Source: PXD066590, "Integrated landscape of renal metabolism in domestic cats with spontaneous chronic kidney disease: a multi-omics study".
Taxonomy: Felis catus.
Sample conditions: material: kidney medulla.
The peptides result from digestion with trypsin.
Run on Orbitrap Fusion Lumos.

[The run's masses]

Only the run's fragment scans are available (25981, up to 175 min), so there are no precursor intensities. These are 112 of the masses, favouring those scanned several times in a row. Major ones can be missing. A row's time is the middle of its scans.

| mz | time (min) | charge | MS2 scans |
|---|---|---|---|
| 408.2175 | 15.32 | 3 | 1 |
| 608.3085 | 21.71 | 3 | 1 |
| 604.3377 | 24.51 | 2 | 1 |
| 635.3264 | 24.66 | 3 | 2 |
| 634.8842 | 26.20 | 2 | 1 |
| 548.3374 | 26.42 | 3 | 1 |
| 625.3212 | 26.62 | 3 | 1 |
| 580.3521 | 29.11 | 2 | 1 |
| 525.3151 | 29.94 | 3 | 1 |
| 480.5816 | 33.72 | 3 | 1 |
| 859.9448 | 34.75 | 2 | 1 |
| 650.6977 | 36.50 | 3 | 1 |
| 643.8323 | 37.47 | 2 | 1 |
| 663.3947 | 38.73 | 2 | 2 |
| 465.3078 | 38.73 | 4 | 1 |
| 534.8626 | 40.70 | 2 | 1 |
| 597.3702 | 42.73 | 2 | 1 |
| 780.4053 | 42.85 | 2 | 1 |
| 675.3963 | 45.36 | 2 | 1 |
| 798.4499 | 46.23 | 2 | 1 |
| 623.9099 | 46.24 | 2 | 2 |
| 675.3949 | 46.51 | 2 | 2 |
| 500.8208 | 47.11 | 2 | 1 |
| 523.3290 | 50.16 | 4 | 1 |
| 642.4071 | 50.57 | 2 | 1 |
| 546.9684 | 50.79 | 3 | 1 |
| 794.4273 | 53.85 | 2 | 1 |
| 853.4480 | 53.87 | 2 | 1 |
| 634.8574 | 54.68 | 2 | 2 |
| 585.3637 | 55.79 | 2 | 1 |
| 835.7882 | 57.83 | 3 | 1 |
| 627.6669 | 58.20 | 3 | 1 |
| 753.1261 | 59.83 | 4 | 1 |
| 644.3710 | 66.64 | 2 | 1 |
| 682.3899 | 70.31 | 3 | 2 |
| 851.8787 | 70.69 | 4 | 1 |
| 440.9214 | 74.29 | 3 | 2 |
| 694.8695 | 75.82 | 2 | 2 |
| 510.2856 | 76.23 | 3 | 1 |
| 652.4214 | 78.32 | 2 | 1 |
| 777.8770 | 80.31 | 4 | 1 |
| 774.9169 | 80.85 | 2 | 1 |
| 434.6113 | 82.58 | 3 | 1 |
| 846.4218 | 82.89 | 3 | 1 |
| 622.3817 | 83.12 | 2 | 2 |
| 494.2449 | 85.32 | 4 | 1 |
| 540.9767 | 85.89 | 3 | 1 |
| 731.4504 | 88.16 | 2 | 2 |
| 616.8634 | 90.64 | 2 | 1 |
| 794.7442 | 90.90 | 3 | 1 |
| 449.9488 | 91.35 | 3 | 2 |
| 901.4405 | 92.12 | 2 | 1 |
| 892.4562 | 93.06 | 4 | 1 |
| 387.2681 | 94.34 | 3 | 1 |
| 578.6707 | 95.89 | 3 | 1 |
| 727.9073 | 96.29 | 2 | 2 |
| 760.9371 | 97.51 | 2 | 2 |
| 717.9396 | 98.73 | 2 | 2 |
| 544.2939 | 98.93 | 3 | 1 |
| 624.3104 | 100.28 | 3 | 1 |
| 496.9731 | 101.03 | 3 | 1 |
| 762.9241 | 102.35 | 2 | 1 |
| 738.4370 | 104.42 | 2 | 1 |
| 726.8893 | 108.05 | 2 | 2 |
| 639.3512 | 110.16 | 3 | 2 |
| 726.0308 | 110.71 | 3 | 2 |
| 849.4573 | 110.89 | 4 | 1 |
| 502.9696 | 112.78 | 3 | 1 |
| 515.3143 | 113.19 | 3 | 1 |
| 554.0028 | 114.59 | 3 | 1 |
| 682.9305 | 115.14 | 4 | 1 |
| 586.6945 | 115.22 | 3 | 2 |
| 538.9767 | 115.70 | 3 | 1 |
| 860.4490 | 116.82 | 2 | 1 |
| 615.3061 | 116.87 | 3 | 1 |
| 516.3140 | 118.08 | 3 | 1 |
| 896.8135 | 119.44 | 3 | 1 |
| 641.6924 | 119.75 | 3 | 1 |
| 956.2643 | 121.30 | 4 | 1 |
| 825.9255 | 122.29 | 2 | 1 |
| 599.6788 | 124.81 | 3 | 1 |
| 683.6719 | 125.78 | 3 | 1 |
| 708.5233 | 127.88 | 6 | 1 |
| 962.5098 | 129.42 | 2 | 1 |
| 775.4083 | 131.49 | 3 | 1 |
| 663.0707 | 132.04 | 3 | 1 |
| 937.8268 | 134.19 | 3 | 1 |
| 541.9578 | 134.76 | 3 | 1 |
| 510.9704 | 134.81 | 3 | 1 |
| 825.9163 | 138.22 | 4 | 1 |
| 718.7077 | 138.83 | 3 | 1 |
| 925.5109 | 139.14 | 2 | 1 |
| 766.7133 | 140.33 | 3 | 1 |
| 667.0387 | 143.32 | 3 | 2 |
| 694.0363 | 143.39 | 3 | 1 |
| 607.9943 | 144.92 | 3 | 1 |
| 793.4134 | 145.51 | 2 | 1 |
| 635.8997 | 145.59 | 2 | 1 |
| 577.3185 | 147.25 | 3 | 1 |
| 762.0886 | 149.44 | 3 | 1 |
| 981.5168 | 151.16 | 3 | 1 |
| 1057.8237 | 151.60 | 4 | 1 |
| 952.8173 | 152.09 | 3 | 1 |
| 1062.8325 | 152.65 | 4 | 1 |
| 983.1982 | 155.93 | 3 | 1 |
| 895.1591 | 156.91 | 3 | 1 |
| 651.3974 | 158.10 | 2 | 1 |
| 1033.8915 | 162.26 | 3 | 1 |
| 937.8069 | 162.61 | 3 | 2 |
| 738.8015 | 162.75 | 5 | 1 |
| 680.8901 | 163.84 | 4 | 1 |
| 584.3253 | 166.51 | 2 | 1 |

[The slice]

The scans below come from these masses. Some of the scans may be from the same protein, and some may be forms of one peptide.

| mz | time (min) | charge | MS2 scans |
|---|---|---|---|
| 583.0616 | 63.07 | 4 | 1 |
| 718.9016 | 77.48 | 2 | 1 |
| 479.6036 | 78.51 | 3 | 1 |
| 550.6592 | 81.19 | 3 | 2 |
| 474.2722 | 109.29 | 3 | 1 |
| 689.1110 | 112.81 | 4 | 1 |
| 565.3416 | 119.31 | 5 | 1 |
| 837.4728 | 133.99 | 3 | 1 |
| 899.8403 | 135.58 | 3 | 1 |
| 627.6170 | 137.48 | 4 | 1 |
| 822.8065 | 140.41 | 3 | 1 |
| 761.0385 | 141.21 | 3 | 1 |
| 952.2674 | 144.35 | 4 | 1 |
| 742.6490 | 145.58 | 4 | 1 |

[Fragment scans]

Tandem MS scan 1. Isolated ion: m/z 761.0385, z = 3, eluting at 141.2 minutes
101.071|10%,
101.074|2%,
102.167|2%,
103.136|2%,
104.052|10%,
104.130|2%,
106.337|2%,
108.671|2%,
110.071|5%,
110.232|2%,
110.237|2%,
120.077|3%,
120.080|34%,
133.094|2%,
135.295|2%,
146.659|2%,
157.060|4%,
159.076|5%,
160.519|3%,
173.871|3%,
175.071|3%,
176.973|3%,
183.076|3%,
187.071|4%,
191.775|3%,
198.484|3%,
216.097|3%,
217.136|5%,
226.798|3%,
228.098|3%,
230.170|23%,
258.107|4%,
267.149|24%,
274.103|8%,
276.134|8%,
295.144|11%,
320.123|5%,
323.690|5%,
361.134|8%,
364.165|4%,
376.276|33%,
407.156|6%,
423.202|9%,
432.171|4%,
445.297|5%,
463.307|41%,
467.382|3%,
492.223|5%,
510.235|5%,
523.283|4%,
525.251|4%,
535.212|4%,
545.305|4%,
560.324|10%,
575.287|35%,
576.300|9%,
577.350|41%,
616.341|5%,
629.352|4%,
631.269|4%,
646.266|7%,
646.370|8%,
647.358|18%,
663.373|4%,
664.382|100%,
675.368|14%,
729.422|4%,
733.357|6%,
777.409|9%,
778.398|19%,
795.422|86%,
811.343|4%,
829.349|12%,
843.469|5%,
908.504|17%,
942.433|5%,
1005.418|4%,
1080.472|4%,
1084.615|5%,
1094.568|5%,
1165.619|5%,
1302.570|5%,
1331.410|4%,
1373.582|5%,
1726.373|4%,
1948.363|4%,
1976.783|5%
Best hit: FFQSFGDLSSADAIMSNSK(tmt)
Estimated probability: 0.99
Protein: a variant or close relative of Hemoglobin subunit beta-A/B (HBB, P07412)
Fragment annotation: y1+ at 376.28 | y2+ at 463.31 | y3+ at 577.35 | y4+ at 664.38 | y5+ at 795.42 | y6+ at 908.50 | y8+ at 1094.57 | b2+ at 295.14 | b3+ at 423.20 | b4+ at 510.24 | b7+ at 829.35 | b8+ at 942.43 | b12+ at 1302.57 | y2-H2O+ at 445.30 | y3-NH3+ at 560.32 | y4-H2O+ at 646.37 | y4-NH3+ at 647.36 | y4-H2O++ at 323.69 | y5-H2O+ at 777.41 | y5-NH3+ at 778.40 | b4-H2O+ at 492.22 | b7-H2O+ at 811.34 | a2+ at 267.15 | SS-H2O internal at 157.06 | SA internal at 159.08 | SS internal at 175.07 | AD internal at 187.07 | QS internal at 216.10 | ADA internal at 258.11 | SAD internal at 274.10 | FQ internal at 276.13 | FGD internal at 320.12 | SSAD internal at 361.13 | SFGD internal at 407.16 | Imm-Q at 101.07 | Imm-M at 104.05 | Imm-F at 120.08 | whole tag at 230.17

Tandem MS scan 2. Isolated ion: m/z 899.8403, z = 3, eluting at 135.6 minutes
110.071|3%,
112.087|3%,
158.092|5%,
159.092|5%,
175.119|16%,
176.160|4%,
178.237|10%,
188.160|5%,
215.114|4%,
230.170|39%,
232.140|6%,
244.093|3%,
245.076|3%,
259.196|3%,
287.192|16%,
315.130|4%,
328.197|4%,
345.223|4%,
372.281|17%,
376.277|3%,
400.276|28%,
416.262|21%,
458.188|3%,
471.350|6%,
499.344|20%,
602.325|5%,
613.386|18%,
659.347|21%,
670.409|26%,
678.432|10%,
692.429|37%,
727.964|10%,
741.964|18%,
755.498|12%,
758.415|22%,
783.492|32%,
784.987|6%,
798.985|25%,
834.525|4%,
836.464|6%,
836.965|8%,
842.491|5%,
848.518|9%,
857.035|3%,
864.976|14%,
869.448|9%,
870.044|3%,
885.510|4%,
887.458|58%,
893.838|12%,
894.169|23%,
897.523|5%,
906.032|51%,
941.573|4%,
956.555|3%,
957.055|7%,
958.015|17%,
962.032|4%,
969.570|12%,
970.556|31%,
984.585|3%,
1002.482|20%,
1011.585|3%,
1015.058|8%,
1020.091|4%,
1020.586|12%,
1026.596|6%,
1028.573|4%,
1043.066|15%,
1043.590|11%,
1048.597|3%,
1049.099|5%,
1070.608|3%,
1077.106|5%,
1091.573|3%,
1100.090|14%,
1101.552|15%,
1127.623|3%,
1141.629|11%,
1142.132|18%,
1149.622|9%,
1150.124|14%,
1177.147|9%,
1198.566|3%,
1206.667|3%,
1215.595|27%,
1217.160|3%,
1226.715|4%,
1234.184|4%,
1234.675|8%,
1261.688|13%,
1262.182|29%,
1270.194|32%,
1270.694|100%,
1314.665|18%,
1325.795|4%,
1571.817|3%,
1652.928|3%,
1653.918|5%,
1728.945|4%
Best hit: (tmt)-GLVNGLWGK(tmt)VNVDEVGGEALGR
Estimated probability: 0.99
Protein: Hemoglobin subunit beta-A/B (HBB, P07412) (or a close relative)
Fragment annotation: y1+ at 175.12 | y2+ at 232.14 | y3+ at 345.22 | y4+ at 416.26 | y6+ at 602.33 | y7+ at 659.35 | y8+ at 758.42 | y9+ at 887.46 | y10+ at 1002.48 | y11+ at 1101.55 | y12+ at 1215.60 | y13+ at 1314.67 | y14++ at 836.46 | y15+ at 1728.95 | y15++ at 864.98 | y16++ at 958.02 | y18++ at 1043.07 | y19++ at 1100.09 | y20++ at 1149.62 | b1+ at 287.19 | b2+ at 400.28 | b3+ at 499.34 | b4+ at 613.39 | b5+ at 670.41 | b6+ at 783.49 | b7+ at 969.57 | b8+ at 1026.60 | b9++ at 692.43 | b10++ at 741.96 | b11++ at 798.99 | b12++ at 848.52 | b13++ at 906.03 | b14++ at 970.56 | b15++ at 1020.09 | b16++ at 1048.60 | b17++ at 1077.11 | b18++ at 1141.63 | b19++ at 1177.15 | y1-NH3+ at 158.09 | y2-NH3+ at 215.11 | y3-NH3+ at 328.20 | y9-H2O+ at 869.45 | y12-NH3+ at 1198.57 | y14-H2O+ at 1653.92 | y19-NH3++ at 1091.57 | b13-NH3++ at 897.52 | b14-NH3++ at 962.03 | a1+ at 259.20 | a2+ at 372.28 | a3+ at 471.35 | a6+ at 755.50 | a7+ at 941.57 | prec-H2O+++ at 893.84 | prec-NH3+++ at 894.17 | GGE internal at 244.09 | DE internal at 245.08 | GGEA internal at 315.13 | NVDE internal at 458.19 | Imm-R-NH3 at 112.09 | Imm-W at 159.09 | whole tag at 230.17 | y14++ 13C at 836.97 | b16++ 13C at 1049.10 | b18++ 13C at 1142.13 | y20++ 13C at 1150.12

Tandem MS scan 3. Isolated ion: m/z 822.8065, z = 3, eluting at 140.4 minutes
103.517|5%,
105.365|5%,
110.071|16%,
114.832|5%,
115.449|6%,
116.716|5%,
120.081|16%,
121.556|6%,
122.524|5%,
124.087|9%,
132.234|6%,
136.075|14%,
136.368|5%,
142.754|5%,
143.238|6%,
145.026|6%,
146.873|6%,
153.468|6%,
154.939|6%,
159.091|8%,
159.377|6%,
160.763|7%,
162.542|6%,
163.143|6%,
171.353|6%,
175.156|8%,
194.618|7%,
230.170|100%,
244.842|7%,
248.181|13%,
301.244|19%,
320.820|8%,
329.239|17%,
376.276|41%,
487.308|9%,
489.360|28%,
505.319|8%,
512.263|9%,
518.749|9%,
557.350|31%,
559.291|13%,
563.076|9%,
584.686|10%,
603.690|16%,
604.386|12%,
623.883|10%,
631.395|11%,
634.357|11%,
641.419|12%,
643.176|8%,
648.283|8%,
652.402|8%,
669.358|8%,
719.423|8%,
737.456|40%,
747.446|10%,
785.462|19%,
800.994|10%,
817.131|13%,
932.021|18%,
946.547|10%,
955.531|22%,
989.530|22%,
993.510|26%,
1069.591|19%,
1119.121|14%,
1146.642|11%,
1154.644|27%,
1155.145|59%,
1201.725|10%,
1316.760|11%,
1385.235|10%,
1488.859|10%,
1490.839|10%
Best hit: (tmt)-VLN(deam)SFSDGLK(tmt)NIDDLK(tmt)
Estimated probability: 0.98
Protein: Hemoglobin subunit beta-A/B (HBB, P07412) (or a close relative)
Fragment annotation: y1+ at 376.28 | y2+ at 489.36 | y3+ at 604.39 | y6+ at 946.55 | y7++ at 652.40 | y9++ at 737.46 | y13++ at 955.53 | y15++ at 1069.59 | b1+ at 329.24 | b3+ at 557.35 | b7+ at 993.51 | b13++ at 932.02 | b14++ at 989.53 | a1+ at 301.24 | prec-NH3+++ at 817.13 | Imm-F at 120.08 | whole tag at 230.17

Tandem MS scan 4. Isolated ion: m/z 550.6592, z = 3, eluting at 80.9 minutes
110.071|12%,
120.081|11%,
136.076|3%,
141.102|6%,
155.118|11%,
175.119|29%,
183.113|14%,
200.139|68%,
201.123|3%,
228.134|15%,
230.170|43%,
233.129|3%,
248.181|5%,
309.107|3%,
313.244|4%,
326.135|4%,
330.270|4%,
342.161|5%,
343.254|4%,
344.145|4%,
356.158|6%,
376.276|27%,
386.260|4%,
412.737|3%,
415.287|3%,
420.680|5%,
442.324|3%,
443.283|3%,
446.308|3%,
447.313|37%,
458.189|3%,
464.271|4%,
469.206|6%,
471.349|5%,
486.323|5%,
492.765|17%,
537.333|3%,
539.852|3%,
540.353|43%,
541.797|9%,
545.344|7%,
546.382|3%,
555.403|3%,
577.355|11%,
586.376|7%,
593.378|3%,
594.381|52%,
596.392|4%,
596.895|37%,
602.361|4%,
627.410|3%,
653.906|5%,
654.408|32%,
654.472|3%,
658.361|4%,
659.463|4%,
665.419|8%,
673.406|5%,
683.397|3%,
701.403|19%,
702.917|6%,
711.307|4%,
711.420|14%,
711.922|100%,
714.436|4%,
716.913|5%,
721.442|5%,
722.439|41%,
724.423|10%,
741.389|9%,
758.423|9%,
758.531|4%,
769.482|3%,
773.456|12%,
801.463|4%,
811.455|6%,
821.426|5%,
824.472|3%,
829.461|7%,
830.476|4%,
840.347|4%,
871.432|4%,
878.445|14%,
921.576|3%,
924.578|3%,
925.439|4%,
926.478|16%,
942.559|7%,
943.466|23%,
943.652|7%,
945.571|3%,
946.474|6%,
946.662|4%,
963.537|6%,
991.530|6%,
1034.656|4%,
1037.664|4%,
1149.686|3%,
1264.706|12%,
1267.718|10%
Best hit: NIDDLK(tmt)GAFAK(tmt)
Estimated probability: 0.99
Protein: Hemoglobin subunit beta-A/B (HBB, P07412) (or a close relative)
Fragment annotation: y1+ at 376.28 | y2+ at 447.31 | y3+ at 594.38 | y4+ at 665.42 | y5+ at 722.44 | y6++ at 540.35 | y7++ at 596.90 | y8++ at 654.41 | y9++ at 711.92 | b2+ at 228.13 | b4+ at 458.19 | y3-NH3+ at 577.36 | y9-H2O++ at 702.92 | b3-NH3+ at 326.14 | a2+ at 200.14 | IDD internal at 344.15 | K(tmt)G internal at 415.29 | LK(tmt) internal at 471.35 | K(tmt)GA internal at 486.32 | DLK(tmt) internal at 586.38 | DDLK(tmt) internal at 701.40 | Imm-F at 120.08 | whole tag at 230.17

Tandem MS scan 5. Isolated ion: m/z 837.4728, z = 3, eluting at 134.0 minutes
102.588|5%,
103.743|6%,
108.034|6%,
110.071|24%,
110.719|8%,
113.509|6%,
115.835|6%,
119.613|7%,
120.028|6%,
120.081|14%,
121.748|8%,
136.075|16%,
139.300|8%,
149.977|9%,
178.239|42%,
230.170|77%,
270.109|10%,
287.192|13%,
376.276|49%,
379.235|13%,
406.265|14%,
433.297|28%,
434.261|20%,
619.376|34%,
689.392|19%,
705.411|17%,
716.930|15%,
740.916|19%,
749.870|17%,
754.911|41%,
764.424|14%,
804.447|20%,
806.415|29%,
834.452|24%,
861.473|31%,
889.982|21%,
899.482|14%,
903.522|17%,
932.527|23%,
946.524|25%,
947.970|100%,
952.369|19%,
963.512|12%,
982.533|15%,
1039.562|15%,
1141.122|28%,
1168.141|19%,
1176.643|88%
Best hit: (tmt)-GFLSAEEK(tmt)GMVNGLWGK(tmt)
Estimated probability: 0.99
Protein: a variant or close relative of Hemoglobin subunit beta-A/B (HBB, P07412)
Fragment annotation: y1+ at 376.28 | y2+ at 433.30 | y3+ at 619.38 | y6+ at 903.52 | y14++ at 982.53 | b1+ at 287.19 | b2+ at 434.26 | b5+ at 705.41 | b6+ at 834.45 | b7+ at 963.51 | b9++ at 689.39 | b10++ at 754.91 | b11++ at 804.45 | b12++ at 861.47 | b13++ at 889.98 | b14++ at 946.52 | b15++ at 1039.56 | a2+ at 406.27 | Imm-F at 120.08 | whole tag at 230.17

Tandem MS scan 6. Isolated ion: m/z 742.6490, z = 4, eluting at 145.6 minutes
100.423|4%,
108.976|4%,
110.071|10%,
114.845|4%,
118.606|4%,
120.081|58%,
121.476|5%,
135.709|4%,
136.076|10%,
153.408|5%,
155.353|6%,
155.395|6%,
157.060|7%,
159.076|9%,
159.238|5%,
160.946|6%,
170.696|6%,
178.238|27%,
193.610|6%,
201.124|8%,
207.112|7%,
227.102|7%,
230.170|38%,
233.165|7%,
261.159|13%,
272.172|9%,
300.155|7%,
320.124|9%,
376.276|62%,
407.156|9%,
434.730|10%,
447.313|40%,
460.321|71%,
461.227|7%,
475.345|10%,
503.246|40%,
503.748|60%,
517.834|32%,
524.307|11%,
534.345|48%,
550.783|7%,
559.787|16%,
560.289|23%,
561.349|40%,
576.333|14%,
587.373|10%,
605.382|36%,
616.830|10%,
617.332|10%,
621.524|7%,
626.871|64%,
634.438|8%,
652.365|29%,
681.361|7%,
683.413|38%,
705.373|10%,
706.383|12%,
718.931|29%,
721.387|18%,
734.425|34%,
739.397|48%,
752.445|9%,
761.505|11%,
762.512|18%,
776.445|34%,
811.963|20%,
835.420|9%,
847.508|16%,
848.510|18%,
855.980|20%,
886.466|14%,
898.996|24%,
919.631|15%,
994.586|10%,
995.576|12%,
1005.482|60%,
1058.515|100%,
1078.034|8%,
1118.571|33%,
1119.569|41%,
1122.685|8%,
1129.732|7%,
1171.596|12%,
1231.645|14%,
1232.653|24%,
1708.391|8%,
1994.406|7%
Best hit: (tmt)-FFQSFGDLSSADAIMSN(deam)SK(tmt)VK(tmt)
Estimated probability: 0.99
Protein: a variant or close relative of Hemoglobin subunit beta-A/B (HBB, P07412)
Fragment annotation: y1+ at 376.28 | y2+ at 475.35 | y4+ at 919.63 | y4++ at 460.32 | y5++ at 517.83 | y6++ at 561.35 | y7++ at 626.87 | y8++ at 683.41 | y9++ at 718.93 | y10++ at 776.45 | y11++ at 811.96 | y13++ at 899.00 | b2+ at 524.31 | b3+ at 652.37 | b4+ at 739.40 | b5+ at 886.47 | b7+ at 1058.52 | b8+ at 1171.60 | b4-H2O+ at 721.39 | SA internal at 159.08 | LS internal at 201.12 | DAI internal at 300.16 | FGD internal at 320.12 | SFGD internal at 407.16 | Imm-F at 120.08 | whole tag at 230.17

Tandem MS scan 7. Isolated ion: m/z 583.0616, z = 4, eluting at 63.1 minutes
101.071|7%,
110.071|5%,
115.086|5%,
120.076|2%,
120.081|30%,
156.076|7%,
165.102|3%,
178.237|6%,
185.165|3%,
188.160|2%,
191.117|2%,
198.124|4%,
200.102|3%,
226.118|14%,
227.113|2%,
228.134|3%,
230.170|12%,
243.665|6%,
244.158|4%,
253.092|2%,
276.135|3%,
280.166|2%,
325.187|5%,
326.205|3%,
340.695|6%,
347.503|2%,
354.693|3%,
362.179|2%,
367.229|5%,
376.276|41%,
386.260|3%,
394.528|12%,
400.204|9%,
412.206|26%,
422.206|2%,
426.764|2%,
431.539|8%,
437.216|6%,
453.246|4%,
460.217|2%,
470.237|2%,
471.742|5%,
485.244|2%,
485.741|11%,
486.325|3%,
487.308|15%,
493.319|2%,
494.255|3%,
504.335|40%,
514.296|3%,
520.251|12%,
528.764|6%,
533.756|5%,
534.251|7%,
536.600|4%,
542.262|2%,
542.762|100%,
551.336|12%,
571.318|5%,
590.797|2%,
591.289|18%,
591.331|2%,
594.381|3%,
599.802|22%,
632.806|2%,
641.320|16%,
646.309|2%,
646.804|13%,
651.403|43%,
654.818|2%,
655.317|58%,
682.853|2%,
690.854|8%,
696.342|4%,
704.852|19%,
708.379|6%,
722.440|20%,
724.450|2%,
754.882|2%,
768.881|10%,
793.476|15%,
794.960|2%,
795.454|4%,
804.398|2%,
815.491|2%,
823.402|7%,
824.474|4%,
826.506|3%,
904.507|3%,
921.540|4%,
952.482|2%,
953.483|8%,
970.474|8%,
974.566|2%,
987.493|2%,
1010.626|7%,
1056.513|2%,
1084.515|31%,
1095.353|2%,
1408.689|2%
Best hit: (tmt)-HFGHDFNPQVQAAFQK(tmt)
Estimated probability: 0.99
Protein: Hemoglobin subunit beta-A/B (HBB, P07412) (or a close relative)
Fragment annotation: y1+ at 376.28 | y2+ at 504.34 | y3+ at 651.40 | y3++ at 326.21 | y4+ at 722.44 | y5+ at 793.48 | y6+ at 921.54 | b1+ at 367.23 | b2+ at 514.30 | b3+ at 571.32 | b4+ at 708.38 | b4++ at 354.69 | b5+ at 823.40 | b5++ at 412.21 | b6+ at 970.47 | b6++ at 485.74 | b7+ at 1084.52 | b7++ at 542.76 | b7+++ at 362.18 | b8++ at 591.29 | b8+++ at 394.53 | b9++ at 655.32 | b9+++ at 437.22 | b10+ at 1408.69 | b10++ at 704.85 | b10+++ at 470.24 | b11++ at 768.88 | b12++ at 804.40 | b12+++ at 536.60 | y2-H2O+ at 486.33 | y2-NH3+ at 487.31 | y2-NH3++ at 244.16 | y6-NH3+ at 904.51 | b7-H2O++ at 533.76 | b7-NH3++ at 534.25 | b9-H2O++ at 646.31 | b9-NH3++ at 646.80 | b10-NH3++ at 696.34 | PQ-CO internal at 198.12 | QA internal at 200.10 | PQ internal at 226.12 | QV internal at 228.13 | HD internal at 253.09 | FQ internal at 276.14 | PQV internal at 325.19 | PQVQ internal at 453.25 | Imm-Q at 101.07 | Imm-H at 110.07 | Imm-F at 120.08 | whole tag at 230.17

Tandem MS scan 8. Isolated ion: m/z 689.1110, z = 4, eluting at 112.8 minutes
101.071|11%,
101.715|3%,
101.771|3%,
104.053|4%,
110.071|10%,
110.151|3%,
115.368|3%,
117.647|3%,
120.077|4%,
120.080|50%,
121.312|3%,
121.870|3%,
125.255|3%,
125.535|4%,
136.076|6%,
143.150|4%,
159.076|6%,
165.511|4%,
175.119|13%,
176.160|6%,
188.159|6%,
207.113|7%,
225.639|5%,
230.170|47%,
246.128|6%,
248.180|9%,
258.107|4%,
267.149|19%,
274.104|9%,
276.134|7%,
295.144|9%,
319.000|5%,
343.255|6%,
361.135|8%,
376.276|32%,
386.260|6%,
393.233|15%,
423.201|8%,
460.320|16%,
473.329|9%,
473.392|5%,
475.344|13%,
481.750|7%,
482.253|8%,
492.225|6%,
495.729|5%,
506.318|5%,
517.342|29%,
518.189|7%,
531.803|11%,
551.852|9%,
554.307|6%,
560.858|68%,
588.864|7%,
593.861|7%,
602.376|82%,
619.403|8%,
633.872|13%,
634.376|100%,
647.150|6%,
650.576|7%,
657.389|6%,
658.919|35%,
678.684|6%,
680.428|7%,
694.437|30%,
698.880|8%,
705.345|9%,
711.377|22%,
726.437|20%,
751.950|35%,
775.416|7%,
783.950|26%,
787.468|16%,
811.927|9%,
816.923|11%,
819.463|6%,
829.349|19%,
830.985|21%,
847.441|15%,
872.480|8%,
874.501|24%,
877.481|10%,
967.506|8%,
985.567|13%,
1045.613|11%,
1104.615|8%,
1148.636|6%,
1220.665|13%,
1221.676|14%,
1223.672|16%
Relative to scan 6, this peptide measures about 214.15 Da lighter. Recurring here: that scan's y1+, y2+ and y4++.
Best hit: FFQSFGDLSSADAIM(ox)SNSK(tmt)VK(tmt)
Estimated probability: 0.99
Protein: a variant or close relative of Hemoglobin subunit beta-A/B (HBB, P07412)
Fragment annotation: y1+ at 376.28 | y2+ at 475.34 | y4++ at 460.32 | y5++ at 517.34 | y6++ at 560.86 | y7++ at 634.38 | y9++ at 726.44 | y10++ at 783.95 | y11++ at 819.46 | b2+ at 295.14 | b3+ at 423.20 | b7+ at 829.35 | y6-H2O++ at 551.85 | y7-CH4SO++ at 602.38 | y9-CH4SO++ at 694.44 | y10-CH4SO++ at 751.95 | y11-CH4SO++ at 787.47 | b4-H2O+ at 492.23 | a2+ at 267.15 | ADA internal at 258.11 | SAD internal at 274.10 | SSAD internal at 361.14 | Imm-Q at 101.07 | Imm-M at 104.05 | Imm-F at 120.08 | whole tag at 230.17

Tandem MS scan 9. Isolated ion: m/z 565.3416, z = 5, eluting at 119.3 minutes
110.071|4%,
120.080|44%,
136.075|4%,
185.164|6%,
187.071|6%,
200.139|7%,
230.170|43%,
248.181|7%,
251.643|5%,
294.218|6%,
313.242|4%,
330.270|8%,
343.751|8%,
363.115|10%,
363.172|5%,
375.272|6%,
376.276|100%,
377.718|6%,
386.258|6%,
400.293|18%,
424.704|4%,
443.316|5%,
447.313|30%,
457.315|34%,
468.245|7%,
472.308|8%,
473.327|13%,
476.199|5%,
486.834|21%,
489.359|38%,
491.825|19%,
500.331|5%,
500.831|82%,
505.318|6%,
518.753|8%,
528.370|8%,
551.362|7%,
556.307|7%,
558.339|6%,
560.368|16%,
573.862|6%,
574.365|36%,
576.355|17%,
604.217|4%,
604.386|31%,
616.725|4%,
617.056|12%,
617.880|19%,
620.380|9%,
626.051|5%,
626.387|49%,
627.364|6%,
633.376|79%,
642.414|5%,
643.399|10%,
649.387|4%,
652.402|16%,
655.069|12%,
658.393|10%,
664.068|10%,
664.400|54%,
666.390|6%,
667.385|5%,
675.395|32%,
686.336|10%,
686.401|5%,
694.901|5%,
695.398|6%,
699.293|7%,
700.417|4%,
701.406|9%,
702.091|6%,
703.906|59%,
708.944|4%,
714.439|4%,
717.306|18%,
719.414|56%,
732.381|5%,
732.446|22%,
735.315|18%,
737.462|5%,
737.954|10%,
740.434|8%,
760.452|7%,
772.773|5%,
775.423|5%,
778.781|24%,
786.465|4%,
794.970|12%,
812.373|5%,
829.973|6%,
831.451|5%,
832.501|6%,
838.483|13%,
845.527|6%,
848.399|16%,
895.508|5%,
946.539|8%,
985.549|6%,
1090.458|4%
Against scan 3, this peptide measures about 356.27 Da heavier. The peaks in common include that scan's y1+, y2+, y3+, y6+, y7++ and y9++.
Best hit: (tmt)-K(tmt)VLNSFSDGLK(tmt)NIDDLK(tmt)
Estimated probability: 0.99
Protein: Hemoglobin subunit beta-A/B (HBB, P07412) (or a close relative)
Fragment annotation: y1+ at 376.28 | y2+ at 489.36 | y3+ at 604.39 | y4+ at 719.41 | y5+ at 832.50 | y6+ at 946.54 | y7++ at 652.40 | y8++ at 708.94 | y9++ at 737.46 | y10++ at 794.97 | y11++ at 838.48 | b1++ at 294.22 | b2++ at 343.75 | b3++ at 400.29 | b4++ at 457.32 | b5++ at 500.83 | b6++ at 574.37 | b7++ at 617.88 | b8++ at 675.40 | b9++ at 703.91 | b10++ at 760.45 | b11+++ at 626.39 | b12+++ at 664.40 | b13+++ at 702.09 | b14+++ at 740.43 | b15+++ at 778.78 | y4-H2O+ at 701.41 | y7-H2O++ at 643.40 | y11-NH3++ at 829.97 | b5-H2O++ at 491.83 | b8-H2O++ at 666.39 | b9-H2O++ at 694.90 | b9-NH3++ at 695.40 | K(tmt)N internal at 472.31 | GLK(tmt) internal at 528.37 | GLK(tmt)N internal at 642.41 | K(tmt)NID internal at 700.42 | Imm-F at 120.08 | whole tag at 230.17

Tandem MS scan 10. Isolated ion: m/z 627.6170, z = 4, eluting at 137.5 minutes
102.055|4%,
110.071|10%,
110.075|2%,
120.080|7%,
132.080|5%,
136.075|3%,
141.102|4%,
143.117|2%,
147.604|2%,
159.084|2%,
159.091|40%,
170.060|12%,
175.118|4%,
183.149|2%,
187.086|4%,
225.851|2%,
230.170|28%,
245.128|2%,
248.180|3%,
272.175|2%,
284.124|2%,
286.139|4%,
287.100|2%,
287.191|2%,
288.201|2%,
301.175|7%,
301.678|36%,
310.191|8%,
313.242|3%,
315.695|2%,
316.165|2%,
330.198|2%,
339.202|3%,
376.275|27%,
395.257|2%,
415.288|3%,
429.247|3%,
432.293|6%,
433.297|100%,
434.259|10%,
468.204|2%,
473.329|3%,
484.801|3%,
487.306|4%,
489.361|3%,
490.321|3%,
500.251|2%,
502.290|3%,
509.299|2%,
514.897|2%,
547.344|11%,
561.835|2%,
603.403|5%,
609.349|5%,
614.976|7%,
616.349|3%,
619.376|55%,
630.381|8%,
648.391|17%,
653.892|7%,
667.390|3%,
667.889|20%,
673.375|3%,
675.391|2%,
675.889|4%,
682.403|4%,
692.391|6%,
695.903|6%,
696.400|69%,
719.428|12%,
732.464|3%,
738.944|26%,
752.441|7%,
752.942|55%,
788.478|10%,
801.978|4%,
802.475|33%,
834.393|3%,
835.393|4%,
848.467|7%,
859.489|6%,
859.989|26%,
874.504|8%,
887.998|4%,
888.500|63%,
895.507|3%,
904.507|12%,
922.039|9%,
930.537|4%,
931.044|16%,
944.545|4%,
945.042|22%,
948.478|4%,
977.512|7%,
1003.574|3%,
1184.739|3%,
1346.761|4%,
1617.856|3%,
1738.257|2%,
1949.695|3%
Best hit: (tmt)-GFLTAEEK(tmt)GLVN(deam)GLWGK(tmt)
Estimated probability: 0.98
Protein: Hemoglobin subunit beta-A/B (HBB, P07412) (or a close relative)
Fragment annotation: y1+ at 376.28 | y2+ at 433.30 | y3+ at 619.38 | y3++ at 310.19 | y4+ at 732.46 | y6+ at 904.51 | y7+ at 1003.57 | y7++ at 502.29 | y13++ at 930.54 | b1+ at 287.19 | b2+ at 434.26 | b3+ at 547.34 | b4+ at 648.39 | b5+ at 719.43 | b6+ at 848.47 | b7+ at 977.51 | b8++ at 667.89 | b9++ at 696.40 | b10++ at 752.94 | b11++ at 802.48 | b12++ at 859.99 | b13++ at 888.50 | b14++ at 945.04 | y2-H2O+ at 415.29 | y3-NH3++ at 301.68 | b4-H2O+ at 630.38 | N(deam)GL internal at 286.14 | EK(tmt) internal at 487.31 | EEK(tmt) internal at 616.35 | EEK(tmt)G internal at 673.38 | Imm-E at 102.06 | Imm-F at 120.08 | Imm-W at 159.09 | whole tag at 230.17

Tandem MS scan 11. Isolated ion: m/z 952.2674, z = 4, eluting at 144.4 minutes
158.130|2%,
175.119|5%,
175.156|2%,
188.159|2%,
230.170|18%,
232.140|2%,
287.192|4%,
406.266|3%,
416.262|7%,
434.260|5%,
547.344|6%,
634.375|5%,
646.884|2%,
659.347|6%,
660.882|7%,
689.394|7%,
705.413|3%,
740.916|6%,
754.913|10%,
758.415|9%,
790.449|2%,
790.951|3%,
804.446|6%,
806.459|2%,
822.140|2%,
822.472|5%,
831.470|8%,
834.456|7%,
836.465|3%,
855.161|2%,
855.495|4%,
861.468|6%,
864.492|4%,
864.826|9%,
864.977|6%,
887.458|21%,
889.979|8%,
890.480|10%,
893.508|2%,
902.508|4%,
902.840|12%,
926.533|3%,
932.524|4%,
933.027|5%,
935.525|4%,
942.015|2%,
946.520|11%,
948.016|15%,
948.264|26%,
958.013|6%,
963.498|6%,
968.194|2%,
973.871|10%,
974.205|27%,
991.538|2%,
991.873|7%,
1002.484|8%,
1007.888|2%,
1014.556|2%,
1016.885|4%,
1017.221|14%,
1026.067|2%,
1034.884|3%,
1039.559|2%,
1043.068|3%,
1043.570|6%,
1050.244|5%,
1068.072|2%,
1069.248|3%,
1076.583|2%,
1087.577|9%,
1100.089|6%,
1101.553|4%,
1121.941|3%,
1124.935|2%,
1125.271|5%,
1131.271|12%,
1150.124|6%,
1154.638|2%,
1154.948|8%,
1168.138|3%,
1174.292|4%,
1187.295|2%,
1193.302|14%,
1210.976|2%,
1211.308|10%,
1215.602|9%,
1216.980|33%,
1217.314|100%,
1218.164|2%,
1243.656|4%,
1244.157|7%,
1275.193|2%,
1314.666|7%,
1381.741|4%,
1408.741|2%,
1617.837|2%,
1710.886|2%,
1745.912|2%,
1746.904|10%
Compared with scan 5, this peptide measures about 1295.64 Da heavier. The peaks in common include that scan's b7+, b9++, b10++, b11++, b12++, b13++, b14++ and b15++.
Best hit: (tmt)-GFLSAEEK(tmt)GMVNGLWGK(tmt)VNVDEVGGEALGR
Estimated probability: 0.99
Protein: a variant or close relative of Hemoglobin subunit beta-A/B (HBB, P07412)
Fragment annotation: y1+ at 175.12 | y2+ at 232.14 | y4+ at 416.26 | y7+ at 659.35 | y8+ at 758.42 | y9+ at 887.46 | y10+ at 1002.48 | y11+ at 1101.55 | y12+ at 1215.60 | y13+ at 1314.67 | y14++ at 836.47 | y15++ at 864.98 | y16++ at 958.01 | y17++ at 1014.56 | y18++ at 1043.07 | y19++ at 1100.09 | y22++ at 1243.66 | y24+++ at 991.54 | y28+++ at 1124.94 | b1+ at 287.19 | b2+ at 434.26 | b3+ at 547.34 | b4+ at 634.38 | b5+ at 705.41 | b6+ at 834.46 | b7+ at 963.50 | b8++ at 660.88 | b9++ at 689.39 | b10++ at 754.91 | b11++ at 804.45 | b12++ at 861.47 | b13++ at 889.98 | b14++ at 946.52 | b15++ at 1039.56 | b16++ at 1068.07 | b17+++ at 831.47 | b18+++ at 864.49 | b19+++ at 902.51 | b20+++ at 935.53 | b21+++ at 973.87 | b22+++ at 1016.89 | b29+++ at 1211.31 | a2+ at 406.27 | a6+ at 806.46 | prec-NH3++++ at 948.02 | whole tag at 230.17 | b18+++ 13C at 864.83 | b13++ 13C at 890.48 | prec-NH3++++ 13C at 948.26 | b21+++ 13C at 974.21 | y24+++ 13C at 991.87 | y18++ 13C at 1043.57 | y28+++ 13C at 1125.27 | y22++ 13C at 1244.16

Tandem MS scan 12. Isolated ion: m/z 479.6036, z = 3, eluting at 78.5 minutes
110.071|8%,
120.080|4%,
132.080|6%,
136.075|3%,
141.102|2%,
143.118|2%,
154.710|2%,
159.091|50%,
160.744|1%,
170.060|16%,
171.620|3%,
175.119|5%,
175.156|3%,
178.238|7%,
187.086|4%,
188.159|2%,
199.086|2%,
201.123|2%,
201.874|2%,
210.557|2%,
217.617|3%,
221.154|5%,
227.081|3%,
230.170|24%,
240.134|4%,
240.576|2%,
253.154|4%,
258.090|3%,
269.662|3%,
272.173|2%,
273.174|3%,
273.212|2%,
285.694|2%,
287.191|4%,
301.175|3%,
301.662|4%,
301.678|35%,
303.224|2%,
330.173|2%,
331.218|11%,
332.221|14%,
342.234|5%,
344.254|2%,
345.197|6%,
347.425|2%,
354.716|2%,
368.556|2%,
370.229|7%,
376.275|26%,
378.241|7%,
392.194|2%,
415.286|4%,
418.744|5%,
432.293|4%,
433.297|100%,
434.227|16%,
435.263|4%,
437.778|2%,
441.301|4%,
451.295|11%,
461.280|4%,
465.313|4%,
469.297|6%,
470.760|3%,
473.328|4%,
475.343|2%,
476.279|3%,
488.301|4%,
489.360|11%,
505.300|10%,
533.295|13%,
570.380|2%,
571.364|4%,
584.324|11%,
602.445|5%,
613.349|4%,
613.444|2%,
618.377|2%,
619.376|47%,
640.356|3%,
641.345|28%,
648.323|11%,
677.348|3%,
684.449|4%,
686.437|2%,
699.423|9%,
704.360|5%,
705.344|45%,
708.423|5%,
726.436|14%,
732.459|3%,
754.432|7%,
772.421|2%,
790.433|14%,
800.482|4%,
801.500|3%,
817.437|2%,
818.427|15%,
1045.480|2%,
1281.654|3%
Relative to scan 5, this peptide measures about 1073.61 Da lighter. Recurring here: that scan's b1+, y1+, y2+ and y3+.
Best hit: (tmt)-GM(ox)VN(deam)GLWGK(tmt)
Estimated probability: 0.99
Protein: a variant or close relative of Hemoglobin subunit beta-A/B (HBB, P07412)
Fragment annotation: y1+ at 376.28 | y2+ at 433.30 | y3+ at 619.38 | y4+ at 732.46 | b1+ at 287.19 | b2+ at 434.23 | b3+ at 533.30 | b4+ at 648.32 | b5+ at 705.34 | b6+ at 818.43 | y2-H2O+ at 415.29 | y3-NH3++ at 301.68 | b2-CH4SO+ at 370.23 | b3-CH4SO+ at 469.30 | b4-CH4SO+ at 584.32 | b5-CH4SO+ at 641.35 | b6-CH4SO+ at 754.43 | a3+ at 505.30 | a5+ at 677.35 | a6+ at 790.43 | Imm-W at 159.09 | whole tag at 230.17

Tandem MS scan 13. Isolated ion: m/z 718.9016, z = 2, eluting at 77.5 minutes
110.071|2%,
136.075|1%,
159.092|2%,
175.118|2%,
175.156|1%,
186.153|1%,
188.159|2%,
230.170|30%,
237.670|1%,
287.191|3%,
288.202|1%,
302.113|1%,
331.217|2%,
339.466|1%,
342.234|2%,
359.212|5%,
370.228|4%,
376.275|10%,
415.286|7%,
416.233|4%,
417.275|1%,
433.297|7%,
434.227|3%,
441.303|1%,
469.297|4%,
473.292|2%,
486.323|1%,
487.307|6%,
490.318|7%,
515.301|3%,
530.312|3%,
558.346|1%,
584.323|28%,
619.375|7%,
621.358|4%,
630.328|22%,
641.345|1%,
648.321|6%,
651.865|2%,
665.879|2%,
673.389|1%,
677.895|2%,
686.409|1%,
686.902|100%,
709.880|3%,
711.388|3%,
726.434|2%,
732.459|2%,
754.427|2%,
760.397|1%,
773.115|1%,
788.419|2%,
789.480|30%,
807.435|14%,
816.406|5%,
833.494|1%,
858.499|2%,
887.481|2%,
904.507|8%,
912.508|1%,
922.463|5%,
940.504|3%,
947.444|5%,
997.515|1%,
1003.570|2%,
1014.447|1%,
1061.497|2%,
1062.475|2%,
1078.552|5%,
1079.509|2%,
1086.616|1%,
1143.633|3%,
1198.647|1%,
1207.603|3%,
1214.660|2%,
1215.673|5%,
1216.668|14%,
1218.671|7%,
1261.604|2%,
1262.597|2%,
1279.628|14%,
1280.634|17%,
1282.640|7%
Same neutral mass as scan 12, at another charge. Recurring here: that scan's b1+, b2+, b4+, y1+, y2+, y3+ and y4+.
Best hit: (tmt)-GM(ox)VN(deam)GLWGK(tmt)
Estimated probability: 0.99
Protein: a variant or close relative of Hemoglobin subunit beta-A/B (HBB, P07412)
Fragment annotation: y1+ at 376.28 | y2+ at 433.30 | y3+ at 619.38 | y4+ at 732.46 | y5+ at 789.48 | y6+ at 904.51 | y7+ at 1003.57 | b1+ at 287.19 | b2+ at 434.23 | b4+ at 648.32 | y2-H2O+ at 415.29 | y6-NH3+ at 887.48 | y8-CH4SO+ at 1086.62 | b2-CH4SO+ at 370.23 | b3-CH4SO+ at 469.30 | b4-CH4SO+ at 584.32 | b5-CH4SO+ at 641.35 | b6-CH4SO+ at 754.43 | b7-CH4SO+ at 940.50 | prec-CH4SO++ at 686.90 | Imm-W at 159.09 | whole tag at 230.17

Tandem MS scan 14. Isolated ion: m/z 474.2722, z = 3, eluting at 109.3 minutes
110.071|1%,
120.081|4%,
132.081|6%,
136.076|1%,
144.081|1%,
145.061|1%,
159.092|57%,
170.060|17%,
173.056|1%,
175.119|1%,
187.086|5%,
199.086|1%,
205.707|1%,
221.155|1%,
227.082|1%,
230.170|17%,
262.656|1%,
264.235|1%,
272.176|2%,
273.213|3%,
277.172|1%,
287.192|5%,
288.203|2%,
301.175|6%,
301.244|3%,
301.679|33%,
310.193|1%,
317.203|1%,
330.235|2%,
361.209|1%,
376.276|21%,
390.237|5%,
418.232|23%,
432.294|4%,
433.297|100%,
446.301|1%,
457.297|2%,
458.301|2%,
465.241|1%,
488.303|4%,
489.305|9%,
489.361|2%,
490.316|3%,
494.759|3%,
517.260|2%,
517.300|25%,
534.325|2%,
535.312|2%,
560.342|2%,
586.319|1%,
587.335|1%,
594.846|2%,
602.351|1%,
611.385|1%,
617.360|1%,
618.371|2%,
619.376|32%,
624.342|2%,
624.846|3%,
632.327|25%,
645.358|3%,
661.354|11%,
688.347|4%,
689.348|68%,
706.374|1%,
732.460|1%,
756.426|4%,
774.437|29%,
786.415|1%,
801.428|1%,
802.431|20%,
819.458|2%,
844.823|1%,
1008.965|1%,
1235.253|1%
Against scan 13, the neutral mass is about 15.99 Da lighter. The peaks in common include that scan's b1+, y1+, y2+, y3+ and y4+. Moved by the same mass: that scan's b2+ to 418.23, b4+ to 632.33.
Best hit: (tmt)-GMVN(deam)GLWGK(tmt)
Estimated probability: 0.99
Protein: a variant or close relative of Hemoglobin subunit beta-A/B (HBB, P07412)
Fragment annotation: y1+ at 376.28 | y2+ at 433.30 | y3+ at 619.38 | y3++ at 310.19 | y4+ at 732.46 | b1+ at 287.19 | b2+ at 418.23 | b3+ at 517.30 | b4+ at 632.33 | b5+ at 689.35 | b6+ at 802.43 | y3-NH3+ at 602.35 | y3-NH3++ at 301.68 | a2+ at 390.24 | a3+ at 489.31 | a5+ at 661.35 | a6+ at 774.44 | N(deam)G-CO internal at 145.06 | N(deam)G internal at 173.06 | Imm-W at 159.09 | whole tag at 230.17

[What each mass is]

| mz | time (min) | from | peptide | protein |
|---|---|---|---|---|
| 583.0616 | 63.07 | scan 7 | (tmt)-HFGHDFNPQVQAAFQK(tmt) | HBB (or a close relative) |
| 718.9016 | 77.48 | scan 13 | (tmt)-GM(ox)VN(deam)GLWGK(tmt) | a variant or close relative of HBB |
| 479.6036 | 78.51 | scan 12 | (tmt)-GM(ox)VN(deam)GLWGK(tmt) | a variant or close relative of HBB |
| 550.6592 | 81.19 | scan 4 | NIDDLK(tmt)GAFAK(tmt) | HBB (or a close relative) |
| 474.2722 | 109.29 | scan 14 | (tmt)-GMVN(deam)GLWGK(tmt) | a variant or close relative of HBB |
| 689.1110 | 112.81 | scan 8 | FFQSFGDLSSADAIM(ox)SNSK(tmt)VK(tmt) | a variant or close relative of HBB |
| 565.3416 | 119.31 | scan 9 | (tmt)-K(tmt)VLNSFSDGLK(tmt)NIDDLK(tmt) | HBB (or a close relative) |
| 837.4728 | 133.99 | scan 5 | (tmt)-GFLSAEEK(tmt)GMVNGLWGK(tmt) | a variant or close relative of HBB |
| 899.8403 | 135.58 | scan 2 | (tmt)-GLVNGLWGK(tmt)VNVDEVGGEALGR | HBB (or a close relative) |
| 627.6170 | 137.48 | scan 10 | (tmt)-GFLTAEEK(tmt)GLVN(deam)GLWGK(tmt) | HBB (or a close relative) |
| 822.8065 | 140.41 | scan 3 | (tmt)-VLN(deam)SFSDGLK(tmt)NIDDLK(tmt) | HBB (or a close relative) |
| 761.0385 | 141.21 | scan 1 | FFQSFGDLSSADAIMSNSK(tmt) | a variant or close relative of HBB |
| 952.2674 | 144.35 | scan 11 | (tmt)-GFLSAEEK(tmt)GMVNGLWGK(tmt)VNVDEVGGEALGR | a variant or close relative of HBB |
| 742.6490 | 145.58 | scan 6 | (tmt)-FFQSFGDLSSADAIMSN(deam)SK(tmt)VK(tmt) | a variant or close relative of HBB |

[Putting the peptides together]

- Scans 1, 2, 3, 4, 5, 6, 7, 8, 9, 10, 11, 12, 13 and 14: 11 peptides of Hemoglobin subunit beta-A/B (HBB, P07412) or of its close relatives.